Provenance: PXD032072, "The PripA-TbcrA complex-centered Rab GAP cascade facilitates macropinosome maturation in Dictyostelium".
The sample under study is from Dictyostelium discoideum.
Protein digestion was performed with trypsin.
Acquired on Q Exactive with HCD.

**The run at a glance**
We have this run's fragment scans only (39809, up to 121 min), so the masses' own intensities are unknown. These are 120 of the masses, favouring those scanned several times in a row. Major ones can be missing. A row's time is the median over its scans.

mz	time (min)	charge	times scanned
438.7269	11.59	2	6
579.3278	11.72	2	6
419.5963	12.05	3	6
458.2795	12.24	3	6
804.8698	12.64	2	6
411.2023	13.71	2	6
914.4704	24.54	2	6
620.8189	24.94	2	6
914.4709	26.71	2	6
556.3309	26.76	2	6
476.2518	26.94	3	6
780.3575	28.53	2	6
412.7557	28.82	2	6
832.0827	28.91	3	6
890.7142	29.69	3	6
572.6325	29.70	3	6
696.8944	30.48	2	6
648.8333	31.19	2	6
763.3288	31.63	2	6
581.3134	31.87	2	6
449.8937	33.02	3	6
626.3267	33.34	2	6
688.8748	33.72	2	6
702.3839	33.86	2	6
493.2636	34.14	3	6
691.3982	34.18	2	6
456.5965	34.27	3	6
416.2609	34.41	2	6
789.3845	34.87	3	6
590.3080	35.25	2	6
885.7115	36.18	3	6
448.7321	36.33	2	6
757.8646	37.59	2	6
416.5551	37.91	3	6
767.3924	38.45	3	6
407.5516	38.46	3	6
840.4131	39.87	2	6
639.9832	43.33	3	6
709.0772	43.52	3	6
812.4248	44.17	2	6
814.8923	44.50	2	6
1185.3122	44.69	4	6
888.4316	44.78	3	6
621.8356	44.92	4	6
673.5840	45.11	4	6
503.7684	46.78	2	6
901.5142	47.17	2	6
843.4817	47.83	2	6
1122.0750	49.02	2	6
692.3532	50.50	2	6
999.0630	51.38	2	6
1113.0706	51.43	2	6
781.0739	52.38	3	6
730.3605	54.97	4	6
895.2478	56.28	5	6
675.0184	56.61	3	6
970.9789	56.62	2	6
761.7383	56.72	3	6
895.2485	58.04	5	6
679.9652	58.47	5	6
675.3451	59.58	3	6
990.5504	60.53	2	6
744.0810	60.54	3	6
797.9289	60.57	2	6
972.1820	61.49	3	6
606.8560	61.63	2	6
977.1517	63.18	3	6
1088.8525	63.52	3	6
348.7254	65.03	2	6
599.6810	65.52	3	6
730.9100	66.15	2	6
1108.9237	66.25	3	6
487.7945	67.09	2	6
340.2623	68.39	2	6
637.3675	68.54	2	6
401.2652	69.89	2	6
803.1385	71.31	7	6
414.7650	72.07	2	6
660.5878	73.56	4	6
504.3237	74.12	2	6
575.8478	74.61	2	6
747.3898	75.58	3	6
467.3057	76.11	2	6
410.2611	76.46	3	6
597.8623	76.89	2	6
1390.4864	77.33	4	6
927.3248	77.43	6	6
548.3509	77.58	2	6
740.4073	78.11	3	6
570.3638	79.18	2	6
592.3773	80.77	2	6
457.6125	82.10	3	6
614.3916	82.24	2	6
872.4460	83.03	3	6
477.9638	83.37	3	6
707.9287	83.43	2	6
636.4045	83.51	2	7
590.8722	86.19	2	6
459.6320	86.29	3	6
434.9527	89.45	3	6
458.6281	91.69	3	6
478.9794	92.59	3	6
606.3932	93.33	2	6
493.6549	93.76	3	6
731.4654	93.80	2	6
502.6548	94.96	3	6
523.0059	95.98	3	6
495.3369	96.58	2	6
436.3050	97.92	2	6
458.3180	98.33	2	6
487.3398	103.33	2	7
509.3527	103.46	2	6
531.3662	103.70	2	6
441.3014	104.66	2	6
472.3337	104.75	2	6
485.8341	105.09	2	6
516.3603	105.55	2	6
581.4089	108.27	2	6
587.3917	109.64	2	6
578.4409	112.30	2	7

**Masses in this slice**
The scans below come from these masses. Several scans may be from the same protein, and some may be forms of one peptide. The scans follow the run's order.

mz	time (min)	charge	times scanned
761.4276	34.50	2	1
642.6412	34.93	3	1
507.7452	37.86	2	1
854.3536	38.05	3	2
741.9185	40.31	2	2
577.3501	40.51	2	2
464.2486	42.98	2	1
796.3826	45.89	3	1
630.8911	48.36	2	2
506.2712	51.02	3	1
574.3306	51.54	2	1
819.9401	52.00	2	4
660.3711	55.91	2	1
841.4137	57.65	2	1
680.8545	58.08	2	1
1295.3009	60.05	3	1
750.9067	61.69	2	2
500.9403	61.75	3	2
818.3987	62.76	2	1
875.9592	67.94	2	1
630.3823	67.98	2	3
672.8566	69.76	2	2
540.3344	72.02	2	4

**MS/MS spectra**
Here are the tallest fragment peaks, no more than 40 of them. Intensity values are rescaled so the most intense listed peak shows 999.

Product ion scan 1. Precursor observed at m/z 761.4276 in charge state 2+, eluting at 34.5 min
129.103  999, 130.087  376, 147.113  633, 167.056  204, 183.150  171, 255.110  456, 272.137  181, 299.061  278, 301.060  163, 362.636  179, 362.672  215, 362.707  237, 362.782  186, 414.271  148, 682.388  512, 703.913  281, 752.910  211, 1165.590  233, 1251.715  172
Putative IDs:
1. DRPISLPNQSGPIK 0.90
Peaks accounted for: 129.103 is y1-H2O; 130.087 is y1-NH3; 147.113 is y1; 255.110 is b2-NH3; 272.137 is b2; 414.271 is y4; 682.388 is b6; 703.913 is y13²⁺; 752.910 is p-NH3²⁺; 1165.590 is b11

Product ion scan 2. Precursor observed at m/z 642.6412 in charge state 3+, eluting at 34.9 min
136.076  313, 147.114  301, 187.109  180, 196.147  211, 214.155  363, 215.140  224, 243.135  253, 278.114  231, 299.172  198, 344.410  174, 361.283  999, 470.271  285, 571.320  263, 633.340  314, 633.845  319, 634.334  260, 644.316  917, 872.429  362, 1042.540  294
Putative IDs: no reliable match

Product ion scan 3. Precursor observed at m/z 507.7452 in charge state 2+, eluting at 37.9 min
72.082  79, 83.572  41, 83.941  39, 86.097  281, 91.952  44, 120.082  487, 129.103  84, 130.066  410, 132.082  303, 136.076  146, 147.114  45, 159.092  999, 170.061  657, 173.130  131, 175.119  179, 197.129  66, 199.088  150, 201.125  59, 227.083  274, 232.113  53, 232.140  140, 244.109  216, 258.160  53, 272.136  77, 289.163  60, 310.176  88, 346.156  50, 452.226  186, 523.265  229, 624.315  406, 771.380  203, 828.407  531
Putative IDs:
1. WGFTAYNR 0.99
Peaks accounted for: 120.082 is imm(F); 136.076 is imm(Y); 159.092 is imm(W); 175.119 is y1; 244.109 is b2; 272.136 is y2-NH3; 289.163 is y2; 452.226 is y3; 523.265 is y4; 624.315 is y5; 771.380 is y6; 828.407 is y7

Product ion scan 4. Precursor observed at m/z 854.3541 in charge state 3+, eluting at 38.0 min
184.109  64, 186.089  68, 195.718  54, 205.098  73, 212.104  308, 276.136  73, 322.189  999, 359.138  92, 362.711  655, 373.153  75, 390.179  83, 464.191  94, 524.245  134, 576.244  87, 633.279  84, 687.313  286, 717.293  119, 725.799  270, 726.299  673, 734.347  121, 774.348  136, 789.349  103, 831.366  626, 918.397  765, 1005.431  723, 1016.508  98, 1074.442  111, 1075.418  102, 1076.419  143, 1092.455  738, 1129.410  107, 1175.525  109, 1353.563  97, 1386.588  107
Putative IDs: unassigned

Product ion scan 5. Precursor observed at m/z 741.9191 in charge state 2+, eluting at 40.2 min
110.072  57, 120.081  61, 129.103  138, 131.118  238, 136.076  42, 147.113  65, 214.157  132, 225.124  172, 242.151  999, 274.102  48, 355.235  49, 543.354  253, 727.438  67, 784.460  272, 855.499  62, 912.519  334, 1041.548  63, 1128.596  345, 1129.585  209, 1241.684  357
Putative IDs:
1. IQISEGAGPSPSIVK 0.99
Peaks accounted for: 129.103 is y1-H2O; 147.113 is y1; 214.157 is a2; 225.124 is b2-NH3; 242.151 is b2; 274.102 is internal SEG; 355.235 is b3; 543.354 is y5; 727.438 is y7; 784.460 is y8; 855.499 is y9; 912.519 is y10; 1128.596 is y12; 1241.684 is y13

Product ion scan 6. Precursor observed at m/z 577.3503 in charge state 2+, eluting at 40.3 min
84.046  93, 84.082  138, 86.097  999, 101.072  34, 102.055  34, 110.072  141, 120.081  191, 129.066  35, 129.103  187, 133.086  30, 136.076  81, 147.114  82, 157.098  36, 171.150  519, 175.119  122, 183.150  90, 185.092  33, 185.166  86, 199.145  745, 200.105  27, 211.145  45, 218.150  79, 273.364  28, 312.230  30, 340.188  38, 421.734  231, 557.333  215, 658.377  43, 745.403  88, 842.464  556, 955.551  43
Putative IDs:
1. VVIPSTPIEAK 0.99
Peaks accounted for: 84.046 is imm(E-H2O); 84.082 is imm(K-NH3); 86.097 is imm(L/I); 102.055 is imm(E); 129.103 is y1-H2O; 147.114 is y1; 157.098 is internal PS-CO; 171.150 is a2; 183.150 is internal IP-CO; 185.092 is internal PS; 199.145 is b2; 211.145 is internal IP; 218.150 is y2; 312.230 is b3; 340.188 is internal PIE; 421.734 is y8²⁺; 557.333 is y5; 658.377 is y6; 745.403 is y7; 842.464 is y8; 955.551 is y9

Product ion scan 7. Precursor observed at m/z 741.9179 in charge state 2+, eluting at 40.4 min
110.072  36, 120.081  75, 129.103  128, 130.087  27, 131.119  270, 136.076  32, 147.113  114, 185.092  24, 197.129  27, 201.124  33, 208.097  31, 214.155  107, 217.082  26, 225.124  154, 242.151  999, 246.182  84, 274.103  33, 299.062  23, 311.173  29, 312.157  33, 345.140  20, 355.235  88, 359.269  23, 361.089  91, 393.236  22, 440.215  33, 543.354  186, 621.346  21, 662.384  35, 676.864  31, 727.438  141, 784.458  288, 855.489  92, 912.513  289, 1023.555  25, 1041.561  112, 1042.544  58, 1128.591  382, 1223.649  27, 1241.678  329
Same precursor as scan 5 and at about the same time. Shared peaks include that scan's y1, y5, y7, y8, y9, y10, y12 and y13.
Putative IDs:
1. IQISEGAGPSPSIVK 0.99
Peaks accounted for: 129.103 is y1-H2O; 130.087 is y1-NH3; 147.113 is y1; 185.092 is internal PS; 201.124 is internal IS; 214.155 is a2; 217.082 is internal SE; 225.124 is b2-NH3; 242.151 is b2; 246.182 is y2; 274.103 is internal SEG; 345.140 is internal SEGA; 355.235 is b3; 359.269 is y3; 543.354 is y5; 621.346 is y13²⁺; 676.864 is y14-NH3²⁺; 727.438 is y7; 784.458 is y8; 855.489 is y9; 912.513 is y10; 1023.555 is y11-H2O; 1041.561 is y11; 1128.591 is y12; 1241.678 is y13

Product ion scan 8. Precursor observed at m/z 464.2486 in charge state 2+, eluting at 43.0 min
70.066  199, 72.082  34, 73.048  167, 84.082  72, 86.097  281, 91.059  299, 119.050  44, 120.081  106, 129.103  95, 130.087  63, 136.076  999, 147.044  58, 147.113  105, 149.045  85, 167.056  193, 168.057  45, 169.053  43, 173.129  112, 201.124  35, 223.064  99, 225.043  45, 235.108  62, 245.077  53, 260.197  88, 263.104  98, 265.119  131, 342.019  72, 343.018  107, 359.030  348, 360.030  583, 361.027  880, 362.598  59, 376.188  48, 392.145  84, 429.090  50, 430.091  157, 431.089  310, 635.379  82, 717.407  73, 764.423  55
Putative IDs:
1. YEDFLLK 0.95
Peaks accounted for: 84.082 is imm(K-NH3); 86.097 is imm(L/I); 120.081 is imm(F); 129.103 is y1-H2O; 130.087 is y1-NH3; 136.076 is imm(Y); 147.113 is y1; 260.197 is y2; 265.119 is a2; 376.188 is internal DFL; 392.145 is internal EDF; 635.379 is y5; 764.423 is y6

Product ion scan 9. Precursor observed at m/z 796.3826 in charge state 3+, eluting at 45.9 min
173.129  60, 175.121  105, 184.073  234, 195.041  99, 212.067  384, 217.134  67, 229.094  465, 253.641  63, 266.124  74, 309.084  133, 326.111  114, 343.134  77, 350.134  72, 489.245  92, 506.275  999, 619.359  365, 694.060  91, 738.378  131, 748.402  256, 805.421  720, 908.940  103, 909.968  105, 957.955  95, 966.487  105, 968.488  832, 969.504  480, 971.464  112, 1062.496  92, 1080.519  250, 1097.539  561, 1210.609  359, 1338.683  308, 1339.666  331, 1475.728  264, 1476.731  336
Putative IDs:
1. NNNNNNNIHQLEYGELPFSR 0.99
Peaks accounted for: 175.121 is y1; 212.067 is b2-NH3; 229.094 is b2; 253.641 is y4²⁺; 266.124 is internal HQ; 326.111 is b3-NH3; 343.134 is b3; 350.134 is internal EYG; 489.245 is y4-NH3; 506.275 is y4; 619.359 is y5; 738.378 is y12²⁺; 748.402 is y6; 805.421 is y7; 908.940 is y15²⁺; 968.488 is y8; 1080.519 is y9-NH3; 1097.539 is y9; 1210.609 is y10; 1338.683 is y11; 1475.728 is y12; 1476.731 is y12+i

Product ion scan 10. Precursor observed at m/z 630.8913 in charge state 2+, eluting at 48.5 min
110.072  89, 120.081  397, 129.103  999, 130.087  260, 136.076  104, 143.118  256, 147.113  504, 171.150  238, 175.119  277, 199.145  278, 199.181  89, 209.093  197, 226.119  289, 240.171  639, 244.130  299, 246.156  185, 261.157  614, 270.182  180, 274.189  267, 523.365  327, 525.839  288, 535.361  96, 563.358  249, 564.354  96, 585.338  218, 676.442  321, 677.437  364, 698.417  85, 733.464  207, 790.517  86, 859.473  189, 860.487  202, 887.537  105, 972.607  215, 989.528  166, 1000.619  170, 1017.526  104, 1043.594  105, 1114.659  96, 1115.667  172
Putative IDs: unidentified

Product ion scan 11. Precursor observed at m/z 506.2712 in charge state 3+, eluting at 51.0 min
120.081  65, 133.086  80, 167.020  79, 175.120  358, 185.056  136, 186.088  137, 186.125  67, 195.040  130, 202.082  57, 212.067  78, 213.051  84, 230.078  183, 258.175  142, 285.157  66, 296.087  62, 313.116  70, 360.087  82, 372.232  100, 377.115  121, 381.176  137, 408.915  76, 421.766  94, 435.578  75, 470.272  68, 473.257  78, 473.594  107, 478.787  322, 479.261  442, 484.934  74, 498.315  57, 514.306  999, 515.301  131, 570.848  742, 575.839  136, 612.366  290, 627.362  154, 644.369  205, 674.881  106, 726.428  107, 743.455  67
Putative IDs:
1. DNM[+15.9949]LANVVEALRR 0.99
Peaks accounted for: 175.120 is y1; 186.088 is internal AN; 202.082 is a2; 212.067 is b2-H2O; 213.051 is b2-NH3; 230.078 is b2; 258.175 is y4²⁺; 285.157 is internal ANV; 313.116 is b3-CH4SO; 360.087 is b3-NH3; 372.232 is y6²⁺; 377.115 is b3; 421.766 is y7²⁺; 470.272 is y8-NH3²⁺; 478.787 is y8²⁺; 484.934 is p-CH4SO³⁺; 498.315 is y4-NH3; 514.306 is y9²⁺; 570.848 is y10²⁺; 612.366 is y11-CH4SO²⁺; 627.362 is y5-NH3; 644.369 is y11²⁺; 726.428 is y6-NH3; 743.455 is y6

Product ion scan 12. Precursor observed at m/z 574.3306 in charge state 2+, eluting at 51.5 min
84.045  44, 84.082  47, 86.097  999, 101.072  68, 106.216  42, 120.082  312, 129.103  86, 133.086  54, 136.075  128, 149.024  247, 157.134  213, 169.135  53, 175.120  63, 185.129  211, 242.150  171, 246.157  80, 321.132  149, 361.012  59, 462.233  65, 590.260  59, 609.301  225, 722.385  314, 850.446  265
Putative IDs:
1. LAIQLFSEAR 0.99
Peaks accounted for: 84.045 is imm(E-H2O); 86.097 is imm(L/I); 101.072 is imm(Q); 120.082 is imm(F); 157.134 is a2; 175.120 is y1; 185.129 is b2; 242.150 is internal IQ; 246.157 is y2; 462.233 is y4; 609.301 is y5; 722.385 is y6; 850.446 is y7

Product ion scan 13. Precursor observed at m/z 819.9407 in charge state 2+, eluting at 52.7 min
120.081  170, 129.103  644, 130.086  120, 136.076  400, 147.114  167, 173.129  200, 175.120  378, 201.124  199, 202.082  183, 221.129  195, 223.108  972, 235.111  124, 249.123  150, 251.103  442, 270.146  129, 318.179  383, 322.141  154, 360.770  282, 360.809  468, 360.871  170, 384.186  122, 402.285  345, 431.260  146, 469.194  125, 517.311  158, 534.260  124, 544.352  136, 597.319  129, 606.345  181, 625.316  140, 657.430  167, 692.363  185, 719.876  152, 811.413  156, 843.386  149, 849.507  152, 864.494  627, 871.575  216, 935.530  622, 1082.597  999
Putative IDs: unidentified
Several fragments fit a peptide of similar m/z: SLNNQFASFIDKVR, charge 2, m/z 819.94; its peaks: 175.120 is y1; 201.124 is b2; 402.285 is y3; 517.311 is y4; 864.494 is y7; 935.530 is y8; 1082.597 is y9

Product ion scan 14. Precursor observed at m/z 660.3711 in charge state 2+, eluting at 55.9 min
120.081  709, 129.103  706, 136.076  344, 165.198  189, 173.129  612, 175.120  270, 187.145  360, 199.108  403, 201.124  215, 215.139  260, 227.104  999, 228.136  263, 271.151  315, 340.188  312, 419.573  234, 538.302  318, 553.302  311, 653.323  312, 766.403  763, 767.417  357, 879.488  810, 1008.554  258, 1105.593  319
Putative IDs:
1. ITPEILDSIYR 0.99
Peaks accounted for: 136.076 is imm(Y); 173.129 is internal SI-CO; 175.120 is y1; 187.145 is a2; 199.108 is internal TP; 201.124 is internal SI; 215.139 is b2; 227.104 is internal PE; 340.188 is internal PEI; 538.302 is y4; 553.302 is y9²⁺; 653.323 is y5; 766.403 is y6; 879.488 is y7; 1008.554 is y8; 1105.593 is y9

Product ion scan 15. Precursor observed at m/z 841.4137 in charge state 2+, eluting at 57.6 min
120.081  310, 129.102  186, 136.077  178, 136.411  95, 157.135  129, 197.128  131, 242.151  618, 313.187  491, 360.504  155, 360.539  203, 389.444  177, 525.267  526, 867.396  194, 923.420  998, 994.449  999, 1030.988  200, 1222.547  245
Putative IDs:
1. GAIAFDLAGPEDGFSSK 0.90
Peaks accounted for: 120.081 is imm(F); 129.102 is y1-H2O; 242.151 is b3; 313.187 is b4; 525.267 is y5; 923.420 is y9; 994.449 is y10; 1222.547 is y12

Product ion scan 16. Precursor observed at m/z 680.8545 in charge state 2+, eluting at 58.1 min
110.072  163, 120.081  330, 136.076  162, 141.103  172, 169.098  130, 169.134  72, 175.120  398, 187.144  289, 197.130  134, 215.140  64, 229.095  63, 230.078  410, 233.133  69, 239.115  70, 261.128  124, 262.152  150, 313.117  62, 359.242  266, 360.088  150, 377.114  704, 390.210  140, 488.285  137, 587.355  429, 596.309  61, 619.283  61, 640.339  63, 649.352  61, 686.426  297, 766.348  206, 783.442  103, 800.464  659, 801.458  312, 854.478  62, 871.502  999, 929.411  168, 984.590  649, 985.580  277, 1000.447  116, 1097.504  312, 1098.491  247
Compared with scan 11, the neutral mass is about 156.10 Da lighter. Shared peaks include that scan's b2, b3 and y1. Moved by the same mass: scan 11's y6 to 587.355 (y5 here).
Putative IDs:
1. DNM[+15.9949]LANVVEALR 0.99
Peaks accounted for: 175.120 is y1; 230.078 is b2; 233.133 is internal M[+15.9949]L-CO; 261.128 is internal M[+15.9949]L; 313.117 is b3-CH4SO; 359.242 is y3; 360.088 is b3-NH3; 377.114 is b3; 488.285 is y4; 587.355 is y5; 686.426 is y6; 783.442 is y7-NH3; 800.464 is y7; 854.478 is y8-NH3; 871.502 is y8; 984.590 is y9

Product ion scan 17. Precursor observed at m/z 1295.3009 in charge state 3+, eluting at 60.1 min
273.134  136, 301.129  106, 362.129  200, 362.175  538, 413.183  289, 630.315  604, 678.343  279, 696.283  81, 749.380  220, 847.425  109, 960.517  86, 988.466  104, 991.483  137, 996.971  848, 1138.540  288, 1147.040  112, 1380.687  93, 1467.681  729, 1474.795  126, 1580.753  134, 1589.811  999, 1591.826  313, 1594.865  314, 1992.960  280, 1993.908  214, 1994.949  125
Putative IDs: unknown

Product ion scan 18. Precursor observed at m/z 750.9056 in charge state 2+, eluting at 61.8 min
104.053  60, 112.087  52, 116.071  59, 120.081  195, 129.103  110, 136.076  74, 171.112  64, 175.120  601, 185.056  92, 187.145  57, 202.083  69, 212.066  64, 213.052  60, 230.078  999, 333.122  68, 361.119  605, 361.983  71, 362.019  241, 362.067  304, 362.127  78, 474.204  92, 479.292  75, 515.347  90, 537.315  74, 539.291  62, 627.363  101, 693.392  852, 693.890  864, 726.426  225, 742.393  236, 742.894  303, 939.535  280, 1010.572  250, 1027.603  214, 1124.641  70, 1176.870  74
Compared with scan 11, the neutral mass is about 16.00 Da lighter. Shared peaks include scan 11's b2 and y1. Shifted by that mass: scan 11's b3 to 361.119.
Putative IDs:
1. DNMLANVVEALRR 0.99
Peaks accounted for: 104.053 is imm(M); 112.087 is imm(R-NH3); 175.120 is y1; 202.083 is a2; 212.066 is b2-H2O; 213.052 is b2-NH3; 230.078 is b2; 333.122 is a3; 361.119 is b3; 474.204 is b4; 515.347 is y4; 627.363 is y5-NH3; 693.392 is y12²⁺; 693.890 is y12²⁺+i; 726.426 is y6-NH3; 742.393 is p-NH3²⁺; 742.894 is p-NH3²⁺+i; 939.535 is y8-NH3; 1010.572 is y9-NH3; 1027.603 is y9

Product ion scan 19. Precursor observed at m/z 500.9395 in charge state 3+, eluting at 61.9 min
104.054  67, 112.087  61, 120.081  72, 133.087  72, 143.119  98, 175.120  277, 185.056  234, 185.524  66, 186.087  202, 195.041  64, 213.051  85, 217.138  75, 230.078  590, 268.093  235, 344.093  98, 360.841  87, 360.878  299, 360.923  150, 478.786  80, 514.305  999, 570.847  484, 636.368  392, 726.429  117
Compared with scan 11, the neutral mass is about 16.00 Da lighter. Shared peaks include scan 11's b2, y1, y8²⁺, y9²⁺ and y10²⁺. Shifted by that mass, divided by the ion's charge: scan 11's y11²⁺ to 636.368.
Putative IDs:
1. DNMLANVVEALRR 0.90
Peaks accounted for: 104.054 is imm(M); 112.087 is imm(R-NH3); 175.120 is y1; 186.087 is internal AN; 213.051 is b2-NH3; 230.078 is b2; 344.093 is b3-NH3; 478.786 is y8²⁺; 514.305 is y9²⁺; 570.847 is y10²⁺; 636.368 is y11²⁺; 726.429 is y6-NH3

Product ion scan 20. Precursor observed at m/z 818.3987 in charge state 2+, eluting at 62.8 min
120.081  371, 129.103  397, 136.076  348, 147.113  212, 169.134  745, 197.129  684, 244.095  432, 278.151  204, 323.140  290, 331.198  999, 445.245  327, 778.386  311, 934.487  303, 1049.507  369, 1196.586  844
Putative IDs:
1. ENPVFDGVFWNPSK 0.99
Peaks accounted for: 120.081 is imm(F); 129.103 is y1-H2O; 147.113 is y1; 169.134 is internal PV-CO; 197.129 is internal PV; 244.095 is b2; 323.140 is b3-H2O; 331.198 is y3; 445.245 is y4; 778.386 is y6; 934.487 is y8; 1049.507 is y9; 1196.586 is y10

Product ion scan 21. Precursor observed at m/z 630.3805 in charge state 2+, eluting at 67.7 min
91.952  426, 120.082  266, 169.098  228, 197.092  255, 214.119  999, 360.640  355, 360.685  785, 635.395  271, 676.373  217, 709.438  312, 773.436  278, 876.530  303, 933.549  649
Putative IDs:
1. VNIGQIIFSIR 0.90
Peaks accounted for: 120.082 is imm(F); 197.092 is b2-NH3; 214.119 is b2; 635.395 is y5; 876.530 is y7; 933.549 is y8

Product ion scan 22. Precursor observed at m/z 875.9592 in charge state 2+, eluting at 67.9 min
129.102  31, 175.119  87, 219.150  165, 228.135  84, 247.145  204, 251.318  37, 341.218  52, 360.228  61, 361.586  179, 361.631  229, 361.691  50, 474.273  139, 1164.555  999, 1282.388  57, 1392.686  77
Putative IDs:
1. FVLNIPAEELSSFER 0.90
Peaks accounted for: 175.119 is y1; 219.150 is a2; 228.135 is internal LN; 247.145 is b2; 341.218 is internal LNI; 360.228 is b3; 474.273 is b4; 1164.555 is y10

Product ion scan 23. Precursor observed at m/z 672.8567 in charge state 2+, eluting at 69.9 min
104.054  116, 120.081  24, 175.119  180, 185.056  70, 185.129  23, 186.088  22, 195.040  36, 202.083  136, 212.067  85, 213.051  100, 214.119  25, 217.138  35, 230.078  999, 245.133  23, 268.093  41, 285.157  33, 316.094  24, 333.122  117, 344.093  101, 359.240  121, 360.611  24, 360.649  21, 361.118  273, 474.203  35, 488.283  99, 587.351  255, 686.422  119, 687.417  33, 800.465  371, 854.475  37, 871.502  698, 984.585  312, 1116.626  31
Relative to scan 16, the neutral mass is about 16.00 Da lighter. The peaks in common include scan 16's y1, y3, y4, y5, y6, y7, y8 and y9. Shifted by that mass: that scan's b3 to 361.118.
Putative IDs:
1. DNMLANVVEALR 0.99
Peaks accounted for: 104.054 is imm(M); 175.119 is y1; 185.129 is internal LA; 186.088 is internal AN; 202.083 is a2; 212.067 is b2-H2O; 213.051 is b2-NH3; 214.119 is internal NV; 217.138 is internal ML-CO; 230.078 is b2; 245.133 is internal ML; 285.157 is internal ANV; 333.122 is a3; 344.093 is b3-NH3; 359.240 is y3; 361.118 is b3; 474.203 is b4; 488.283 is y4; 587.351 is y5; 686.422 is y6; 800.465 is y7; 854.475 is y8-NH3; 871.502 is y8; 984.585 is y9

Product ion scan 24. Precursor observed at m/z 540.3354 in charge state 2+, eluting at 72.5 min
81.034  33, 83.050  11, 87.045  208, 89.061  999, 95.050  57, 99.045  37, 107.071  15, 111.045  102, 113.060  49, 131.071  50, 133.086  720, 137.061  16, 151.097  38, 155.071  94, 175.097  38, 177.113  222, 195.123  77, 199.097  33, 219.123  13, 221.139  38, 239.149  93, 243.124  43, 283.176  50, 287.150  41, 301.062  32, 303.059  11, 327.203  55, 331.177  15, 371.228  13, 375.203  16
Putative IDs: not identified

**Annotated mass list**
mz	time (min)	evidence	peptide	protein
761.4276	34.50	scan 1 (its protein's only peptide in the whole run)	DRPISLPNQSGPIK	pantothenate kinase (Q54G51) (rests on one peptide)
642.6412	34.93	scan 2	not assigned	-
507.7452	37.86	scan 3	WGFTAYNR	rpl10
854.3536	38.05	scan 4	not assigned	-
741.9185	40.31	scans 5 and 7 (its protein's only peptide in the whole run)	IQISEGAGPSPSIVK	mcfS (rests on one peptide)
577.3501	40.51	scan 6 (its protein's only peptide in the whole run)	VVIPSTPIEAK	bkdB (rests on one peptide)
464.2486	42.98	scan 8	YEDFLLK	RBR-type E3 ubiquitin transferase (Q54LZ6)
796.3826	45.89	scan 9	NNNNNNNIHQLEYGELPFSR	RBR-type E3 ubiquitin transferase (Q54LZ6)
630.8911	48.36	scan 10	not assigned	-
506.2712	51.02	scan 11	DNM[+15.9949]LANVVEALRR	rpl10
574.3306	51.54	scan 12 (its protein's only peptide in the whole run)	LAIQLFSEAR	PROP1-like PPR domain-containing protein (Q54JV7) (rests on one peptide)
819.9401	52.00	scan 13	not assigned	-
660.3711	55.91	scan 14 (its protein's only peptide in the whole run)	ITPEILDSIYR	eif3E (rests on one peptide)
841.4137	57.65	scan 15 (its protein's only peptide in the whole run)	GAIAFDLAGPEDGFSSK	ada (rests on one peptide)
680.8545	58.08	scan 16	DNM[+15.9949]LANVVEALR	rpl10
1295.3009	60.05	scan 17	not assigned	-
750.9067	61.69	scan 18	DNMLANVVEALRR	rpl10
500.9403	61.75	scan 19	DNMLANVVEALRR	rpl10
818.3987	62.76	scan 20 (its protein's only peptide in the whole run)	ENPVFDGVFWNPSK	glgB (rests on one peptide)
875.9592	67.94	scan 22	FVLNIPAEELSSFER	dcp2
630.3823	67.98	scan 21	VNIGQIIFSIR	rpl10
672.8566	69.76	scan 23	DNMLANVVEALR	rpl10
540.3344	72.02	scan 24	not assigned	-

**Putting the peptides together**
- Scans 3, 11, 16, 18, 19, 21 and 23: 4 peptides of Large ribosomal subunit protein uL16 (rpl10, Q54J69). These scans cover residues 129-139, 142-154 and 171-178 of its 217 residues.
- Scans 8 and 9: 2 peptides of RBR-type E3 ubiquitin transferase (DDB_G0286289, Q54LZ6). These scans cover residues 15-34 and 474-480 of its 611 residues.